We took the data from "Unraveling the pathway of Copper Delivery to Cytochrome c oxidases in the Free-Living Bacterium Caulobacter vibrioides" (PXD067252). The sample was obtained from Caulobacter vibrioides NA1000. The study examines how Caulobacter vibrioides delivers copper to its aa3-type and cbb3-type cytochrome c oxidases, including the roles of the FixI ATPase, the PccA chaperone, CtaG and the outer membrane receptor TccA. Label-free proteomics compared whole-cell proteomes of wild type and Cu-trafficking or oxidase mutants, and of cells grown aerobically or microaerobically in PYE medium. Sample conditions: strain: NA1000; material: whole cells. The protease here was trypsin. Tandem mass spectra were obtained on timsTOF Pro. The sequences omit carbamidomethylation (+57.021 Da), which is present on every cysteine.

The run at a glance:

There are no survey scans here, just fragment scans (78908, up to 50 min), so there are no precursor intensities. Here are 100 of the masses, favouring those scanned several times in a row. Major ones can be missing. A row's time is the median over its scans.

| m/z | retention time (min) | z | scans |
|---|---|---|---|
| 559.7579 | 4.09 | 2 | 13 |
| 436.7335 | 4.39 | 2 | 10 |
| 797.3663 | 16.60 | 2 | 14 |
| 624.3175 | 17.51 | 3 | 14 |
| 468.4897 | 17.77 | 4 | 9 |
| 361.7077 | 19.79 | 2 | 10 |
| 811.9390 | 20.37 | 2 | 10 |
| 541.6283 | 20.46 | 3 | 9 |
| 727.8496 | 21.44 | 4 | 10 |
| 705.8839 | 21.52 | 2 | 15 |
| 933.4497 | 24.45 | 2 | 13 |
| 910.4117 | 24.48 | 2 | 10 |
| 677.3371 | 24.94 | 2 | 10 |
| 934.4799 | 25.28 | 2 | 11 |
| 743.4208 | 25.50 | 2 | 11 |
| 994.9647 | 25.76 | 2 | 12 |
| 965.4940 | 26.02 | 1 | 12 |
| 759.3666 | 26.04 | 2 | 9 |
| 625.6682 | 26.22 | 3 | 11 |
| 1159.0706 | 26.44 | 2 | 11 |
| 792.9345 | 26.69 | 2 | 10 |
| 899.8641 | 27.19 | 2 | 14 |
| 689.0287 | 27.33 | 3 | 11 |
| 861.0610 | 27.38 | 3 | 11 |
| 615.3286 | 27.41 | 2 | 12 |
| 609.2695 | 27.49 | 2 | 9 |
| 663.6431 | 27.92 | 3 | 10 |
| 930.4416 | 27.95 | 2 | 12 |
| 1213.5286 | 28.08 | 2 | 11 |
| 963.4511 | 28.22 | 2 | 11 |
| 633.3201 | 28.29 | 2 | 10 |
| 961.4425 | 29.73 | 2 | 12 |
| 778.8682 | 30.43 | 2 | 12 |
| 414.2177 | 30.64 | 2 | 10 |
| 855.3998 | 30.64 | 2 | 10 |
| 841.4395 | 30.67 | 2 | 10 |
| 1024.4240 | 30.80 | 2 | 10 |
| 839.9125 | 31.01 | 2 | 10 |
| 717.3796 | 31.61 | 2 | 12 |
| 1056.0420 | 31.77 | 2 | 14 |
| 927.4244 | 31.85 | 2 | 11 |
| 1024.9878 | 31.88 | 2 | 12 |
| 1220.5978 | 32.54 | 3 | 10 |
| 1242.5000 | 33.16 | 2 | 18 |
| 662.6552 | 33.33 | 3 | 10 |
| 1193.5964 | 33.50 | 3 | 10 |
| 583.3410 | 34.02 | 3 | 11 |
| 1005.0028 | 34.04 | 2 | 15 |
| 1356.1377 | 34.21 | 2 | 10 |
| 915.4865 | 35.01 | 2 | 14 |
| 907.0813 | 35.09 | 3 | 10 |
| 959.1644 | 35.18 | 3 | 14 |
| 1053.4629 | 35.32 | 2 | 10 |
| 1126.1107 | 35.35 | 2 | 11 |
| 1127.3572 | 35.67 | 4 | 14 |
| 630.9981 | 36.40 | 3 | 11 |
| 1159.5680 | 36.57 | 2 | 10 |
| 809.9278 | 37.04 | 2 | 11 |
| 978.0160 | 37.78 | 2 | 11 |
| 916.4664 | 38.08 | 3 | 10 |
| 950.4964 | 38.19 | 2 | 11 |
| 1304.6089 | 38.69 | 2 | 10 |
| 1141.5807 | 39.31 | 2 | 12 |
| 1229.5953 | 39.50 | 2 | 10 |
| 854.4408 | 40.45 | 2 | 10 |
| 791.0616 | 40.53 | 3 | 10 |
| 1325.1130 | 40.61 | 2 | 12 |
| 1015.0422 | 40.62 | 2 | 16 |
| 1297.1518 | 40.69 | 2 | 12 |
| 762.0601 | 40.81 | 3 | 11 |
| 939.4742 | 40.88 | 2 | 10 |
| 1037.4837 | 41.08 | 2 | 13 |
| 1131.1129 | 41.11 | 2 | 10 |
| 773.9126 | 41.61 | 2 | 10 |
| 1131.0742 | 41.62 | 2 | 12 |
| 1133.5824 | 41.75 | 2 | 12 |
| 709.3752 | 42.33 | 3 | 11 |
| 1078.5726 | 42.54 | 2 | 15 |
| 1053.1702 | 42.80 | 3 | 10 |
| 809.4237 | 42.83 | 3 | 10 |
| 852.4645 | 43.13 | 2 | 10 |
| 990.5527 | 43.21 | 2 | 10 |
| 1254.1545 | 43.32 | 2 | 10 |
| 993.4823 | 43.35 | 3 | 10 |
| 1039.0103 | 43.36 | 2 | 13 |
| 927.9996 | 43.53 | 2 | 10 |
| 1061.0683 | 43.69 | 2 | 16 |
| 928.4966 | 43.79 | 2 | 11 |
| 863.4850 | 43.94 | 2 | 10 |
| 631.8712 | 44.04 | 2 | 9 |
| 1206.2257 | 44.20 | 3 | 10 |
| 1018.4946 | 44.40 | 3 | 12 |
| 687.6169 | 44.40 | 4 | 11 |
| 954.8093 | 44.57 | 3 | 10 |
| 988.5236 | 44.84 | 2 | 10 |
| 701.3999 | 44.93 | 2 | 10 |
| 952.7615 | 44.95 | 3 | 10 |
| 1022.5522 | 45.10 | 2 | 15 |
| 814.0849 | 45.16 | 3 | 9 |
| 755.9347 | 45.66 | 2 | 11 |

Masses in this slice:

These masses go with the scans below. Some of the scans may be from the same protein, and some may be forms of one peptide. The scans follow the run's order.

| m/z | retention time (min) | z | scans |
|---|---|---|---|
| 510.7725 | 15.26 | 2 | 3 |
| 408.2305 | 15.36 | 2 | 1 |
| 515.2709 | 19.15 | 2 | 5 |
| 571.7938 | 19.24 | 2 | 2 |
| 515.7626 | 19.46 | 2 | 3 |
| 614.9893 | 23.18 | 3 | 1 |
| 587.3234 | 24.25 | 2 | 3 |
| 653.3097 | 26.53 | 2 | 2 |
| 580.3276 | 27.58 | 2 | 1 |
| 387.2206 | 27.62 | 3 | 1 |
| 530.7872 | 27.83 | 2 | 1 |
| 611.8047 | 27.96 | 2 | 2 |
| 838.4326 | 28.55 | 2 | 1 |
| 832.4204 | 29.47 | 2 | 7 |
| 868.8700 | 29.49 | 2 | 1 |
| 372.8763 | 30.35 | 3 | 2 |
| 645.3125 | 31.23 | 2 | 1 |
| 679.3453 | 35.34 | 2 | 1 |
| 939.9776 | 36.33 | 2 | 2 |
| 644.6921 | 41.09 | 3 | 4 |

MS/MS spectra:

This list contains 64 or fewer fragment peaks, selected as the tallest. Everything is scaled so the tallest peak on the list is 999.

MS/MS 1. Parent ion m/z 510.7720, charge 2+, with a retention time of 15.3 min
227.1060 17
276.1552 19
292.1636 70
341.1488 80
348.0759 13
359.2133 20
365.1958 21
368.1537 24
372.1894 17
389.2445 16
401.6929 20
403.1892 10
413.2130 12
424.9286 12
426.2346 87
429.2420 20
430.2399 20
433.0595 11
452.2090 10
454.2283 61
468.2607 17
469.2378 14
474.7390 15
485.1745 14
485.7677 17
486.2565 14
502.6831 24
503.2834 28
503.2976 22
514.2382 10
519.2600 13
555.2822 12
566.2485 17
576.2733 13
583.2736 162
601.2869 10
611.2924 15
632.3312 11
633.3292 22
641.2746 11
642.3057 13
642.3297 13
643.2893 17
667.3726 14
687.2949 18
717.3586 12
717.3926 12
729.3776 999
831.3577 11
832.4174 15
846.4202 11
Annotated peaks: y2 +EK (276.1552), y3 +L (389.2445), y4 +N (503.2834), y5 +E (632.3312), y6 +P (729.3776), y6 2+ (365.1958), y7 2+ +K (429.2420), b2 +YK (292.1636), y4-NH3 (486.2565), b3-NH3 (372.1894), PEN internal (341.1488), PENL internal (454.2283), PENLE internal (583.2736)
Possible sequences:
1) YKPENLEK [high]
Source protein: Bifunctional protein PutA (putA, A0A0H3C5Q1)

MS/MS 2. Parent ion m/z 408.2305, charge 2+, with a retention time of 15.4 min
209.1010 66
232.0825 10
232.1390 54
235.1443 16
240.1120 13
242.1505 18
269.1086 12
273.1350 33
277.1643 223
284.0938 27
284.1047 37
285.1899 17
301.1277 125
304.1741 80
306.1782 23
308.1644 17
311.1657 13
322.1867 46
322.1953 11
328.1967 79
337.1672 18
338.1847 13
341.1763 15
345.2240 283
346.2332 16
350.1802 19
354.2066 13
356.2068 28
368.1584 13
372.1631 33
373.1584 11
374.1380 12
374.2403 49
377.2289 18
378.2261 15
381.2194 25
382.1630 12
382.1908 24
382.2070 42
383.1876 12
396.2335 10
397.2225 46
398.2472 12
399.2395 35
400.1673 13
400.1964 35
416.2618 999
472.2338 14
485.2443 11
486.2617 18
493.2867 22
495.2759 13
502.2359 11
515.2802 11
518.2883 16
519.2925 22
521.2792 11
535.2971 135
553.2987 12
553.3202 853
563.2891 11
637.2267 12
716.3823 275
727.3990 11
Annotated peaks: y2 +GR (232.1390), y3 +L (345.2240), y4 +A (416.2618), y5 +H (553.3202), y5 2+ (277.1643), y6 +Y (716.3823), b3 +VYH (400.1964), y3-NH3 (328.1967), y4-H2O (398.2472), y4-NH3 (399.2395), y6-NH3 2+ (350.1802), b3-H2O (382.1908), a2 (235.1443), HA internal (209.1010), ALG internal (242.1505), YH-CO internal (273.1350), YH internal (301.1277), HAL internal (322.1867), YHA internal (372.1631)
Possible sequences:
1) VYHALGR [high]
Source protein: Integral membrane protein (CCNA_00516, A0A0H3C5M9)

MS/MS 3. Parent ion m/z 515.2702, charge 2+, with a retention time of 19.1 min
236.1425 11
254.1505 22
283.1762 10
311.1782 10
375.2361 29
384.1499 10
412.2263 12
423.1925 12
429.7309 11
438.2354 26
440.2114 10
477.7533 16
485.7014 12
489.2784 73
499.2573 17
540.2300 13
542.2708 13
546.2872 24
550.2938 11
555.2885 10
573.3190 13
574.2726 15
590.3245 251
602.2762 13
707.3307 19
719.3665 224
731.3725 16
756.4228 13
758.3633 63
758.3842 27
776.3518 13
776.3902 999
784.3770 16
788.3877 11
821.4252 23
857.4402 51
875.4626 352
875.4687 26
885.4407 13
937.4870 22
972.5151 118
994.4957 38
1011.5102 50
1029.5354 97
Annotated peaks: y3 +SLR (375.2361), y4 +N (489.2784), y5 +T (590.3245), y6 +E (719.3665), y7 +G (776.3902), y8 +V (875.4626), y8 2+ (438.2354), y9 +P (972.5151), b3 +GPV (254.1505), b5 +GE (440.2114), y7-H2O (758.3842), y8-H2O (857.4402), y9-H2O 2+ (477.7533), b3-H2O (236.1425), precursor (1029.5354)
Possible sequences:
1) GPVGETNSLR [high]
Source protein: Bifunctional protein PutA (putA, A0A0H3C5Q1)

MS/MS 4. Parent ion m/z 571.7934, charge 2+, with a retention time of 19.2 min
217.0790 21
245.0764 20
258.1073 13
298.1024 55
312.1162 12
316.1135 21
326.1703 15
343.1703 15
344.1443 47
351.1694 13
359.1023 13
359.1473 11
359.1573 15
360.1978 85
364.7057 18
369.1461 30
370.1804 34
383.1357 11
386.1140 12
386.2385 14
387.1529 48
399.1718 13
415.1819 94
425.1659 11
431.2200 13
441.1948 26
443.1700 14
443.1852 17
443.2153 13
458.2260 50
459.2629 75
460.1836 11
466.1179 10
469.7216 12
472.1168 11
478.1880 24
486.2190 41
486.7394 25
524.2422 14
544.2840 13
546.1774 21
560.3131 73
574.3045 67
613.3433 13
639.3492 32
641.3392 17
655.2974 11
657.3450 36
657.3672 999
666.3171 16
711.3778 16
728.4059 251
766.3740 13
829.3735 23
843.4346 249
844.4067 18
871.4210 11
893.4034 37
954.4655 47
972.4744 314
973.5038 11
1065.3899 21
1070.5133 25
Annotated peaks: y3 +ANR (360.1978), y4 +V (459.2629), y5 +T (560.3131), y6 +P (657.3672), y7 +A (728.4059), y7 2+ (364.7057), y8 +D (843.4346), y9 +E (972.4744), y9 2+ (486.7394), b4 (415.1819), b5 +A (486.2190), y3-NH3 (343.1703), y6-H2O (639.3492), y7-NH3 (711.3778), y9-H2O (954.4655), b7-H2O (666.3171), a5 (458.2260), ED internal (245.0764), EDA-H2O internal (298.1024), EDA internal (316.1135), VED internal (344.1443)
Possible sequences:
1) AVEDAPTVANR [high]
Source protein: Integral membrane protein (CCNA_00516, A0A0H3C5M9)

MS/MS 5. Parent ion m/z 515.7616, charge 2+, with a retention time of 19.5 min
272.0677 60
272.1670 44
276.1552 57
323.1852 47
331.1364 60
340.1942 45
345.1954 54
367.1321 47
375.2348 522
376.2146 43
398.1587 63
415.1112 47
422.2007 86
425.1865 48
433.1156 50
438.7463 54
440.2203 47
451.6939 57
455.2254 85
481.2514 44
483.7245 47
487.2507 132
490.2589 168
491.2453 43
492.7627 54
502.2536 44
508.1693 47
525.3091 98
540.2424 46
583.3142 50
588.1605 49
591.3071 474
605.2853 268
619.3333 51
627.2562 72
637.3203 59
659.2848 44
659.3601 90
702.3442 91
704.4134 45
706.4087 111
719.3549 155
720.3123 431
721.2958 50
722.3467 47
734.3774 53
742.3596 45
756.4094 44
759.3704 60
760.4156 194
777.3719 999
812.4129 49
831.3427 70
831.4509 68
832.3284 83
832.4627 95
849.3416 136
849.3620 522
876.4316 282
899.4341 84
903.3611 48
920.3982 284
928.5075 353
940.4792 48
Relative to scan 3, the neutral mass is about 0.98 Da heavier. Recurring here: scan 3's y3. Shifted by that mass: that scan's y4 to 490.2589, y5 to 591.3071, y7 to 777.3719, y8 to 876.4316.
Annotated peaks: y3 +SLR (375.2348), y4 +N(+0.98) (490.2589), y5 +T (591.3071), y7 +GE (777.3719), y8 +V (876.4316), y9 2+ +P (487.2507), y6-H2O (702.3442), y7-H2O (759.3704), b5-H2O (422.2007)
Possible sequences:
1) GPVGETN(+0.98)SLR [high]
Source protein: Bifunctional protein PutA (putA, A0A0H3C5Q1)

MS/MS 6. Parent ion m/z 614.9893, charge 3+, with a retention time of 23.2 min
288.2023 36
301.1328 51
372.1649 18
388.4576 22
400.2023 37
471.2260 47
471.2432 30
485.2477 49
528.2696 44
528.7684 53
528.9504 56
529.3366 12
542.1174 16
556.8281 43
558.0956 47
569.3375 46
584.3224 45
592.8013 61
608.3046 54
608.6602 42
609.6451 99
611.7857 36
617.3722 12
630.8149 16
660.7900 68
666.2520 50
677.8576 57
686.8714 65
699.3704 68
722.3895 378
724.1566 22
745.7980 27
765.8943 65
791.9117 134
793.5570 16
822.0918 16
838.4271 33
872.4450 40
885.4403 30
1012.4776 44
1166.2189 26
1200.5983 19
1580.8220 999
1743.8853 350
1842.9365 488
Against scan 2, this peptide measures about 1027.50 Da heavier. The peaks in common include that scan's b3. Shifted by that mass: that scan's y5 to 1580.8220 (y14 here), y6 to 1743.8853 (y15 here).
Annotated peaks: y2 +LR (288.2023), y12 2+ (686.8714), y13 2+ +A (722.3895), y14 +H (1580.8220), y15 +Y (1743.8853), y15 2+ (872.4450), b3 +VYH (400.2023), b4 +A (471.2432), b5 +L (584.3224), b9 2+ (528.2696), y10-H2O 2+ (592.8013), y12-H2O 2+ (677.8576), YH internal (301.1328), b9 2+ M+1 (528.7684)
Possible sequences:
1) VYHALGREEQAETALR [fairly high]
Source protein: Integral membrane protein (CCNA_00516, A0A0H3C5M9)

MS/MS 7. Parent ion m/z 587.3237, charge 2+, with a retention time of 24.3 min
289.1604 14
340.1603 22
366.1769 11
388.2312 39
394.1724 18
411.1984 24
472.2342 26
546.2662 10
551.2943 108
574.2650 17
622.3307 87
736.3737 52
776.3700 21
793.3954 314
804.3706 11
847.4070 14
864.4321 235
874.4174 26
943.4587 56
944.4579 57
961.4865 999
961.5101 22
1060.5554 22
Annotated peaks: y2 +NR (289.1604), y3 +V (388.2312), y4 +Y (551.2943), y5 +A (622.3307), y6 +N (736.3737), y7 +G (793.3954), y8 +A (864.4321), y9 +P (961.4865), y10 +V (1060.5554), y7-NH3 (776.3700), y8-NH3 (847.4070), y9-NH3 (944.4579), PAGN internal (340.1603), PAGNA internal (411.1984), PAGNAY internal (574.2650)
Possible sequences:
1) LVPAGNAYVNR [high]
Source protein: Bifunctional protein PutA (putA, A0A0H3C5Q1)

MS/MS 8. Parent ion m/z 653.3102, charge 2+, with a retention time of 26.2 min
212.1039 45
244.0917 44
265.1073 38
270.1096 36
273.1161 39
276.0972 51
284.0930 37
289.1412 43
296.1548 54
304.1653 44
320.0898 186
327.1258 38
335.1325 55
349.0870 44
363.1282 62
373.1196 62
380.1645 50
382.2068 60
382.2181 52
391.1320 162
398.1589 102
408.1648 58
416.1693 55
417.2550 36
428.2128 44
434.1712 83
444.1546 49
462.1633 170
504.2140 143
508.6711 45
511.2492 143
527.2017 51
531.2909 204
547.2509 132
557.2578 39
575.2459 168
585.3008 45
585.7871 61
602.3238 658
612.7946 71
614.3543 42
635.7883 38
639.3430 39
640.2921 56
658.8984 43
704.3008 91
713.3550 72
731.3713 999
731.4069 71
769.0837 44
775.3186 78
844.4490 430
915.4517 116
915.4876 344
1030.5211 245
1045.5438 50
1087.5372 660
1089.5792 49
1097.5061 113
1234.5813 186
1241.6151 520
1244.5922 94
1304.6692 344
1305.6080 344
Annotated peaks: y2 +ER (304.1653), y4 +NI (531.2909), y5 +A (602.3238), y6 +E (731.3713), y7 +L (844.4490), y8 +A (915.4876), y9 +D (1030.5211), y10 +G (1087.5372), y11 +M(+15.99) (1234.5813), b3 +AM(+15.99)G (276.0972), b4 +D (391.1320), b5 +A (462.1633), b6 +L (575.2459), b7 +E (704.3008), b8 +A (775.3186), y5-NH3 (585.3008), y6-H2O (713.3550), b3-CH4SO (212.1039), b4-H2O (373.1196), b5-H2O (444.1546), b6-CH4SO (511.2492), b7-CH4SO (640.2921), a5 (434.1712), a6 (547.2509), precursor (1305.6080), GDA internal (244.0917), M(+15.99)GD internal (320.0898), LEAN internal (428.2128)
Possible sequences:
1) AM(+15.99)GDALEANIER [high]
Source protein: Bifunctional protein PutA (putA, A0A0H3C5Q1)

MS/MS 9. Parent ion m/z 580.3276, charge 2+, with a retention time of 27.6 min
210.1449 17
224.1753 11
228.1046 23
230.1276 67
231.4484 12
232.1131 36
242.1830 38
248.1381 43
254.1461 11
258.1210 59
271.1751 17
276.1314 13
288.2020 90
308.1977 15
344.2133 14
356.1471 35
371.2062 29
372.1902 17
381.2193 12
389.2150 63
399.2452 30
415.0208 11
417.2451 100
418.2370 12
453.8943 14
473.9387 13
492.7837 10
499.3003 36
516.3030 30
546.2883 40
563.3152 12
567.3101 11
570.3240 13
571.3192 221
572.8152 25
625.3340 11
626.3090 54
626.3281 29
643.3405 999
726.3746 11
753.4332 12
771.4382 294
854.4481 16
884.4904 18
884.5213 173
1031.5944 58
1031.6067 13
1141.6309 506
Annotated peaks: y2 +LR (288.2020), y3 +E (417.2451), y4 +E (546.2883), y5 +P (643.3405), y6 +K (771.4382), y7 +L (884.5213), y8 +F (1031.5944), y8 2+ (516.3030), b2 +QF (276.1314), b3 +L (389.2150), y2-NH3 (271.1751), y5-H2O (625.3340), y5-NH3 (626.3090), y6-H2O (753.4332), b2-H2O (258.1210), b3-H2O (371.2062), b3-NH3 (372.1902), b4-H2O (499.3003), b6-NH3 (726.3746), b7-H2O (854.4481), a2 (248.1381), precursor-H2O 2+ (571.3192), PEE internal (356.1471)
Possible sequences:
1) QFLKPEELR [high]
Source protein: Ubiquinone biosynthesis O-methyltransferase (ubiG, B8H209)

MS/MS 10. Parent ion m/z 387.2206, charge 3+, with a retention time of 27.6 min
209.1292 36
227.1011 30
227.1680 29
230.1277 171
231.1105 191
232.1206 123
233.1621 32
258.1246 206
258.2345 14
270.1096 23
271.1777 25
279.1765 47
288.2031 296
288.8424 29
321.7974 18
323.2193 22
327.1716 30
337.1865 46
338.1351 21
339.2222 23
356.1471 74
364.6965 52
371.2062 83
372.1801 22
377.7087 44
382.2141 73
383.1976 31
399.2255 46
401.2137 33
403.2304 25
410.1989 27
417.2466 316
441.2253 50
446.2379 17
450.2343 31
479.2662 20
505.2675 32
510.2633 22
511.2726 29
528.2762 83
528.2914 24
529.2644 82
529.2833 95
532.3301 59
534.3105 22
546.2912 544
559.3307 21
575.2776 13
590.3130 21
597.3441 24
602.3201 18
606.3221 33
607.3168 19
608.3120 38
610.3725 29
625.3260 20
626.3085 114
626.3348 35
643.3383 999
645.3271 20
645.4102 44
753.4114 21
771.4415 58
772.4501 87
The same neutral mass as scan 9, in a different charge state and at about the same time. Recurring here: scan 9's y2, y3, y4, y5 and y6.
Annotated peaks: y2 +LR (288.2031), y3 +E (417.2466), y3 2+ (209.1292), y4 +E (546.2912), y5 +P (643.3383), y6 +K (771.4415), y2-NH3 (271.1777), y4-H2O (528.2762), y4-NH3 (529.2644), y5-H2O (625.3260), y5-NH3 (626.3085), y6-H2O (753.4114), y6-NH3 2+ (377.7087), b2-H2O (258.1246), b3-H2O (371.2062), b5-NH3 (597.3441), PEE-H2O internal (338.1351), PEE internal (356.1471), EEL internal (372.1801)
Possible sequences:
1) QFLKPEELR [high]
Source protein: Ubiquinone biosynthesis O-methyltransferase (ubiG, B8H209)

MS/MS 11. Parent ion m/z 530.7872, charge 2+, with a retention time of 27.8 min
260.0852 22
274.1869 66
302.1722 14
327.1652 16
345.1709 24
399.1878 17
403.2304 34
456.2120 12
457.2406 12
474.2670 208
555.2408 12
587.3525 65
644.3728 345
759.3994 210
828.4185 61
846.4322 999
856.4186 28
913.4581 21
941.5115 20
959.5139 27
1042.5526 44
Annotated peaks: y2 +VR (274.1869), y3 +E (403.2304), y4 +A (474.2670), y5 +I (587.3525), y6 +G (644.3728), y7 +D (759.3994), y8 +S (846.4322), y9 +L (959.5139), b3 +TLS (302.1722), y4-NH3 (457.2406), y8-H2O (828.4185), y9-H2O (941.5115), b4-H2O (399.1878), b5-H2O (456.2120), SDG internal (260.0852)
Possible sequences:
1) TLSDGIAEVR [high]
Source protein: Bifunctional protein PutA (putA, A0A0H3C5Q1)

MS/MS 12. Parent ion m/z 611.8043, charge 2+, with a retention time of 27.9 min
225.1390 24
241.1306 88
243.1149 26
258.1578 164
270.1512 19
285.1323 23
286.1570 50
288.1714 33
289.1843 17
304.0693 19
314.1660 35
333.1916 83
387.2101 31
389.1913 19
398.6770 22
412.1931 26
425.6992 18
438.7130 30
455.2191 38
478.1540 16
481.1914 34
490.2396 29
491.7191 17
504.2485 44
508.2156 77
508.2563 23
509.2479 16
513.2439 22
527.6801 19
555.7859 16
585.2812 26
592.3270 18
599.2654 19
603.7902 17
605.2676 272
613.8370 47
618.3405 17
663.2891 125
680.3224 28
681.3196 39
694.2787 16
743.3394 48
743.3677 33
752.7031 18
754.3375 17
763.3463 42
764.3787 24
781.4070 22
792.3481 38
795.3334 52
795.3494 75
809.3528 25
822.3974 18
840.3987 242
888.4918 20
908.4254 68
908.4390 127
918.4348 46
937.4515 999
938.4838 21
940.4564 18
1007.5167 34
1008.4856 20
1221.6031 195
Annotated peaks: y2 +WK (333.1916), y4 +HD (585.2812), y6 +GT (743.3394), y7 +P (840.3987), y8 +P (937.4515), b2 +WV (286.1570), y7-H2O (822.3974), y7-NH3 2+ (412.1931), a2 (258.1578), PPGTH internal (490.2396), PGTHD internal (508.2156), PPGTHD internal (605.2676)
Possible sequences:
1) WVPPGTHDWK [high]
Source protein: Ubiquinone biosynthesis O-methyltransferase (ubiG, B8H209)

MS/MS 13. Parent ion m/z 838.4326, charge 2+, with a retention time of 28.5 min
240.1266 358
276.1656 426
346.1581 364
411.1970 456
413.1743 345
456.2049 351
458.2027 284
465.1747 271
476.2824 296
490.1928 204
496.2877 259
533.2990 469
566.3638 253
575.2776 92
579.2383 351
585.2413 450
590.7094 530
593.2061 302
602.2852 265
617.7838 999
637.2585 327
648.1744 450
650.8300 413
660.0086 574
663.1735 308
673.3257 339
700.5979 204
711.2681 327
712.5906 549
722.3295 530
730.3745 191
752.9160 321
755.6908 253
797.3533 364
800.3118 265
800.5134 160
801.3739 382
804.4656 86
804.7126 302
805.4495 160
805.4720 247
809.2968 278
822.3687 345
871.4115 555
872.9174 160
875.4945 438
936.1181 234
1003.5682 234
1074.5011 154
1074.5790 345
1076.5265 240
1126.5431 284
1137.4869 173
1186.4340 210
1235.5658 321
Annotated peaks: y2 +TR (276.1656), y4 +SI (476.2824), y5 +G (533.2990), y8 +GTI (804.4656), y9 +A (875.4945), y10 +Q (1003.5682), y11 +A (1074.5790), b6 (602.2852), b7 +A (673.3257), b8 +Q (801.3739), y13-NH3 2+ (650.8300), b5-NH3 (456.2049), b6-NH3 (585.2413), b12-NH3 (1126.5431)
Possible sequences:
1) ISASNEAQAGTIGSITR [fairly high]
Source protein: Methyl-accepting chemotaxis protein (CCNA_00626, A0A0H3C683)

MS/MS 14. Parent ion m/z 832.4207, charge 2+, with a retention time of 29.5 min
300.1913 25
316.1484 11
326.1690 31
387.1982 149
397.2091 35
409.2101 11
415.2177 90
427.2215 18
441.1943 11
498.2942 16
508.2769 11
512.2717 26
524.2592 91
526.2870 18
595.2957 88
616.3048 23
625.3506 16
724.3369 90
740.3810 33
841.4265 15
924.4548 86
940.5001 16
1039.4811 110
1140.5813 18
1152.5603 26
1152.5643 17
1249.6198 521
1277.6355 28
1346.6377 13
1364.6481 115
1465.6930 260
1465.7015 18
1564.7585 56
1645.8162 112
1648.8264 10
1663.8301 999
Annotated peaks: y3 +PDR (387.1982), y4 +H (524.2592), y5 +A (595.2957), y6 +E (724.3369), y8 +TV (924.4548), y9 +D (1039.4811), y10 +I (1152.5643), y11 +P (1249.6198), y12 +D (1364.6481), y13 +T (1465.6930), y14 +V (1564.7585), b3 +VVT (300.1913), b4 +D (415.2177), b5 +P (512.2717), b6 +I (625.3506), b7 +D (740.3810), b8 +T (841.4265), b9 +V (940.5001), b11 +EA (1140.5813), b12 +H (1277.6355), y11-H2O 2+ (616.3048), y12-H2O (1346.6377), b4-H2O (397.2091), precursor (1663.8301), VTD internal (316.1484), DPI internal (326.1690), TDPI internal (427.2215), PIDTV internal (526.2870)
Possible sequences:
1) VVTDPIDTVEAHPDR [high]
Source protein: Bifunctional protein PutA (putA, A0A0H3C5Q1)

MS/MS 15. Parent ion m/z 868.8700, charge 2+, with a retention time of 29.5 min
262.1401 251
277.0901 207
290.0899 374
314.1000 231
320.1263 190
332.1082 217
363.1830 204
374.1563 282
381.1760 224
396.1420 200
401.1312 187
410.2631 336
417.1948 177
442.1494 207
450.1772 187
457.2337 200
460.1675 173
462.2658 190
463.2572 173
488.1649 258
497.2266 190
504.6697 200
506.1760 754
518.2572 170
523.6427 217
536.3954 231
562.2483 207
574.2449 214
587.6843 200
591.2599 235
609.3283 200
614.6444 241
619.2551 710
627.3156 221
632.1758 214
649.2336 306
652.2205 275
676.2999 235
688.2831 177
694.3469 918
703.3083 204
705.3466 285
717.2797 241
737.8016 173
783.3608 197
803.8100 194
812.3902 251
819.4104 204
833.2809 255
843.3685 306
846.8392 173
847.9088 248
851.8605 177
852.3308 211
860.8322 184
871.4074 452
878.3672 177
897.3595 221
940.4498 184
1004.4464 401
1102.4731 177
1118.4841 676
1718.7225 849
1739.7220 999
Annotated peaks: y2 +KD (262.1401), y3 +T (363.1830), y6 +MTV (694.3469), y8 +YM(+15.99) (1004.4464), y9 +N (1118.4841), b5 (506.1760), b6 +I (619.2551), y8-CH4SO (940.4498), b5-H2O (488.1649), b8-H2O (878.3672), a6 (591.2599), DTD-H2O internal (314.1000), DTD internal (332.1082), YM(+15.99)M internal (442.1494)
Possible sequences:
1) SSDTDINYM(+15.99)MTVTKD [fairly high]
Source protein: Ubiquinone biosynthesis O-methyltransferase (ubiG, B8H209)

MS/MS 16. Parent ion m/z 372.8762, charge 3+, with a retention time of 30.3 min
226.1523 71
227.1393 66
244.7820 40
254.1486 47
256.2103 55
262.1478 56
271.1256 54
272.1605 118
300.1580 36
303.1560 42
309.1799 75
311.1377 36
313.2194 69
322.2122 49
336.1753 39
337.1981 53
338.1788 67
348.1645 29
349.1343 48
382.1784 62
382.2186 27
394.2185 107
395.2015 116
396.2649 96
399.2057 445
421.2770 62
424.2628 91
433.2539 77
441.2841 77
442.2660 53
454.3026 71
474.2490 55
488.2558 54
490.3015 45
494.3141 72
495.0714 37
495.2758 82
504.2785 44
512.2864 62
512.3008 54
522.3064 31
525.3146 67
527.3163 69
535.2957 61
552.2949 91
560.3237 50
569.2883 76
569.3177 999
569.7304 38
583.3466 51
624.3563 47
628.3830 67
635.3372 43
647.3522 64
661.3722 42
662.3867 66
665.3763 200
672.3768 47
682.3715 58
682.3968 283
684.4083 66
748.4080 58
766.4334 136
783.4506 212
Annotated peaks: y2 +SR (262.1478), y3 +H (399.2057), y4 +I (512.3008), y5 +G (569.3177), y6 +L (682.3968), y7 +T (783.4506), y3-NH3 (382.1784), y4-NH3 (495.2758), y5-NH3 (552.2949), y6-NH3 (665.3763), y7-NH3 (766.4334), GLT-H2O internal (254.1486), GLT internal (272.1605), GIHS internal (395.2015)
Possible sequences:
1) YGLTLGIHSR [high]
Source protein: Bifunctional protein PutA (putA, A0A0H3C5Q1)

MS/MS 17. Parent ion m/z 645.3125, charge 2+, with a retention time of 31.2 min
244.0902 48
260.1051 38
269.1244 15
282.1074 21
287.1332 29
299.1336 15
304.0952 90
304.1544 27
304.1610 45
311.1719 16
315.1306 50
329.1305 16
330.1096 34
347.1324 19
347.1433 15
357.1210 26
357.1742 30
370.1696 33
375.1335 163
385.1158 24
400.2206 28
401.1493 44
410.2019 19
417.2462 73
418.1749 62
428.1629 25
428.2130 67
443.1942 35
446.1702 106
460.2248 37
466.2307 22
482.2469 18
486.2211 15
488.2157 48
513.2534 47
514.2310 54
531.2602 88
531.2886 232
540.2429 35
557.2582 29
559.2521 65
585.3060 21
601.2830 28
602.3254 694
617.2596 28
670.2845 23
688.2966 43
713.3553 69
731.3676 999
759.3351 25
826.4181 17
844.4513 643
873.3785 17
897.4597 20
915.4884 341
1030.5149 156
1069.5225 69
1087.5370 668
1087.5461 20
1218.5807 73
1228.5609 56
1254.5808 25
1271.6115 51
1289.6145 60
Compared with scan 8, the neutral mass is about 16.00 Da lighter. Shared peaks include scan 8's y2, y4, y5, y6, y7, y8, y9 and y10. Shifted by that mass: that scan's b3 to 260.1051, b4 to 375.1335, b5 to 446.1702, b6 to 559.2521, b7 to 688.2966.
Annotated peaks: y2 +ER (304.1610), y3 +I (417.2462), y4 +N (531.2886), y5 +A (602.3254), y6 +E (731.3676), y7 +L (844.4513), y8 +A (915.4884), y9 +D (1030.5149), y10 +G (1087.5370), y11 +M (1218.5807), b3 +AMG (260.1051), b4 +D (375.1335), b5 +A (446.1702), b6 +L (559.2521), b7 +E (688.2966), b8 +A (759.3351), b9 +N (873.3785), y2-NH3 (287.1332), y3-NH3 (400.2206), y6-H2O (713.3553), y10-H2O (1069.5225), y11-NH3 2+ (601.2830), b4-H2O (357.1210), b5-H2O (428.1629), b7-H2O (670.2845), a5 (418.1749), a6 (531.2602), precursor (1289.6145), GDA internal (244.0902), MGD internal (304.0952), EAN internal (315.1306), NIE internal (357.1742), LEAN internal (428.2130)
Possible sequences:
1) AMGDALEANIER [high]
Source protein: Bifunctional protein PutA (putA, A0A0H3C5Q1)

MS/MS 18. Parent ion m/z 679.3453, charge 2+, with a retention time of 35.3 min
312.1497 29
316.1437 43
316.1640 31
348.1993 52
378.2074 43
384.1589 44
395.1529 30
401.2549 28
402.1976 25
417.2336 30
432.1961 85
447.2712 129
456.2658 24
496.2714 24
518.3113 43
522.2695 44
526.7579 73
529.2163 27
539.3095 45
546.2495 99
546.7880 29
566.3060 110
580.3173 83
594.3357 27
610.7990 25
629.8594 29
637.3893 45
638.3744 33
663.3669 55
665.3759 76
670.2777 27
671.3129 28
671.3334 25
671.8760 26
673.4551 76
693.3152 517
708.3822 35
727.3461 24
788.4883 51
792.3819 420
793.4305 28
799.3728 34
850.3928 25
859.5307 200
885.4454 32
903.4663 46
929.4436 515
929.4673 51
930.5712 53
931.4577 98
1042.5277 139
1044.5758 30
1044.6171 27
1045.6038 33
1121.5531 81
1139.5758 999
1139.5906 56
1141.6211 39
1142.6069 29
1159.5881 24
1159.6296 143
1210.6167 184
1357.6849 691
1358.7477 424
Annotated peaks: y3 +PCR (432.1961), y4 +N (546.2495), y5 +F (693.3152), y6 +V (792.3819), y7 +H (929.4436), y8 +L (1042.5277), y9 +P (1139.5758), y10 +A (1210.6167), b3 +FAP (316.1640), b5 +LH (566.3060), b6 +V (665.3759), y4-NH3 (529.2163), precursor (1357.6849), PLHV internal (447.2712), PLHVF internal (594.3357), PLHVFN internal (708.3822)
Possible sequences:
1) FAPLHVFNPCR [high]
Source protein: Ubiquinone biosynthesis O-methyltransferase (ubiG, B8H209)

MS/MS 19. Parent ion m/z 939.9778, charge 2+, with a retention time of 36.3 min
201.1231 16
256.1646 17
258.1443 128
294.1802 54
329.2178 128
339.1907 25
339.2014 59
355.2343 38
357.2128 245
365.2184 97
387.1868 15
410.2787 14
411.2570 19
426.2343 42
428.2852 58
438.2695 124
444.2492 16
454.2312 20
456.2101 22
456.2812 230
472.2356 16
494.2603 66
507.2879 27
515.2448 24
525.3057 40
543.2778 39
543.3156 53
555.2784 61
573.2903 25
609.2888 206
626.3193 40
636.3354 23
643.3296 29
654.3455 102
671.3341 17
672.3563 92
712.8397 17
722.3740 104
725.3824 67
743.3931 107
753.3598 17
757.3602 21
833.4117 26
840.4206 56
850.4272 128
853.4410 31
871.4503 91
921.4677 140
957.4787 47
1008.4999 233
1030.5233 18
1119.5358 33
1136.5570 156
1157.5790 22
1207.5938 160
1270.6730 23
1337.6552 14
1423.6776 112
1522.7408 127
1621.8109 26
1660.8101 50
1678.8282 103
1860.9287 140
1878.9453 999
Annotated peaks: y2 +FK (294.1802), y3 +A (365.2184), y4 +E (494.2603), y5 +D (609.2888), y6 +I (722.3740), y7 +Q (850.4272), y8 +A (921.4677), y9 +S (1008.4999), y10 +Q (1136.5570), y11 +A (1207.5938), y13 +SE (1423.6776), y14 +V (1522.7408), y15 +V (1621.8109), y16 +G (1678.8282), b2 +TV (201.1231), b3 +G (258.1443), b4 +V (357.2128), b5 +V (456.2812), b6 +S (543.3156), b7 +E (672.3563), b8 +A (743.3931), b9 +Q (871.4503), b12 +SAQ (1157.5790), b13 +I (1270.6730), y7-NH3 (833.4117), y10-NH3 (1119.5358), y14-NH3 2+ (753.3598), y16-H2O (1660.8101), b4-H2O (339.2014), b5-H2O (438.2695), b6-H2O (525.3057), b7-H2O (654.3455), b8-H2O (725.3824), b9-H2O (853.4410), a4 (329.2178), a5 (428.2852), precursor (1878.9453), VGV internal (256.1646), VGVV internal (355.2343), VSEA internal (387.1868)
Possible sequences:
1) TVGVVSEAQSAQIDEAFK [high]
Source protein: Bifunctional protein PutA (putA, A0A0H3C5Q1)

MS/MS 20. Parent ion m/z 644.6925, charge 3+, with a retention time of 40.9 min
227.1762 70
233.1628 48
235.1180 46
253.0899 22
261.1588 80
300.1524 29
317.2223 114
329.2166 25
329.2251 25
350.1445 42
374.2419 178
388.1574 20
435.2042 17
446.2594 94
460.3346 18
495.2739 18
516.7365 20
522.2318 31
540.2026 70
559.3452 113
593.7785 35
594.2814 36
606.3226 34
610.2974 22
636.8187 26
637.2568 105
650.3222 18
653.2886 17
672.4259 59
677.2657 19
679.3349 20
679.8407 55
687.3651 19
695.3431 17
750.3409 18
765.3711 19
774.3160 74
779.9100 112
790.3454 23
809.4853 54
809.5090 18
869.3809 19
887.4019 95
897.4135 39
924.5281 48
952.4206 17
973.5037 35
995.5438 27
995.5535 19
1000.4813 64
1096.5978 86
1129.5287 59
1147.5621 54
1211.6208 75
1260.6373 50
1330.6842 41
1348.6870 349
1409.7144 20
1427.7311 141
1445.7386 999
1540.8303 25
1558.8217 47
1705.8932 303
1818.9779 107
Annotated peaks: y3 +GLK (317.2223), y4 +E (446.2594), y5 +I (559.3452), y6 +I (672.4259), y7 +H (809.4853), y8 +D (924.5281), y9 +A (995.5535), y10 +T (1096.5978), y11 +D (1211.6208), y11 2+ (606.3226), y12 +H (1348.6870), y13 +P (1445.7386), y14 +L (1558.8217), y14 2+ (779.9100), y15 +F (1705.8932), y16 +L (1818.9779), b2 +LL (227.1762), b3 +F (374.2419), b11 (1260.6373), b12 2+ +I (687.3651), y12-H2O (1330.6842), y13-H2O (1427.7311), y14-H2O (1540.8303), LF-CO internal (233.1628), PH internal (235.1180), LF internal (261.1588), PHD internal (350.1445), FLPH internal (495.2739), PHDTA internal (522.2318), PHDTAD internal (637.2568)
Possible sequences:
1) LLFLPHDTADHIIEGLK [high]
Source protein: Bifunctional protein PutA (putA, A0A0H3C5Q1)

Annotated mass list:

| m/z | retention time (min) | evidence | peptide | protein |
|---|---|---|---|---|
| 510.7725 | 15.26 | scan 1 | YKPENLEK | putA |
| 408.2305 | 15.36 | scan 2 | VYHALGR | Integral membrane protein (A0A0H3C5M9) |
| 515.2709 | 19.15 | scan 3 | GPVGETNSLR | putA |
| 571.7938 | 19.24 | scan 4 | AVEDAPTVANR | Integral membrane protein (A0A0H3C5M9) |
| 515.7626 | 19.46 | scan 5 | GPVGETN(+0.98)SLR | putA |
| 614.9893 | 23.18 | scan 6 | VYHALGREEQAETALR | Integral membrane protein (A0A0H3C5M9) |
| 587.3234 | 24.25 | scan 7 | LVPAGNAYVNR | putA |
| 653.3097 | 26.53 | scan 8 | AM(+15.99)GDALEANIER | putA |
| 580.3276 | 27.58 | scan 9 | QFLKPEELR | ubiG |
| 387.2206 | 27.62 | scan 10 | QFLKPEELR | ubiG |
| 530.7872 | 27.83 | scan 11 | TLSDGIAEVR | putA |
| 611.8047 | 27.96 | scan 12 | WVPPGTHDWK | ubiG |
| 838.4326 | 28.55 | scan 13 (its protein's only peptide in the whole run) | ISASNEAQAGTIGSITR | Methyl-accepting chemotaxis protein (A0A0H3C683) (rests on one peptide) |
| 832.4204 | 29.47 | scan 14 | VVTDPIDTVEAHPDR | putA |
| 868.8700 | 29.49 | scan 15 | SSDTDINYM(+15.99)MTVTKD | ubiG |
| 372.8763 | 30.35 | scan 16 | YGLTLGIHSR | putA |
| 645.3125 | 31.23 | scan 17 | AMGDALEANIER | putA |
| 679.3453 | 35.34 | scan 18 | FAPLHVFNPCR | ubiG |
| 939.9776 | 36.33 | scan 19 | TVGVVSEAQSAQIDEAFK | putA |
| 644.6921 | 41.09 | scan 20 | LLFLPHDTADHIIEGLK | putA |

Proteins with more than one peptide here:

- Scans 1, 3, 5, 7, 8, 11, 14, 16, 17, 19 and 20: 9 peptides of Bifunctional protein PutA (putA, A0A0H3C5Q1). These scans cover residues 482-496, 568-585, 608-619, 631-640, 665-674, 828-844, 927-934, 944-953 and 964-974 of its 1029 residues.
- Scans 2, 4 and 6: 3 peptides of Integral membrane protein (CCNA_00516, A0A0H3C5M9). These scans cover residues 85-95 and 172-187 of its 249 residues.
- Scans 9, 10, 12, 15 and 18: 4 peptides of Ubiquinone biosynthesis O-methyltransferase (ubiG, B8H209). These scans cover residues 35-45, 192-210 and 238-252 of its 252 residues.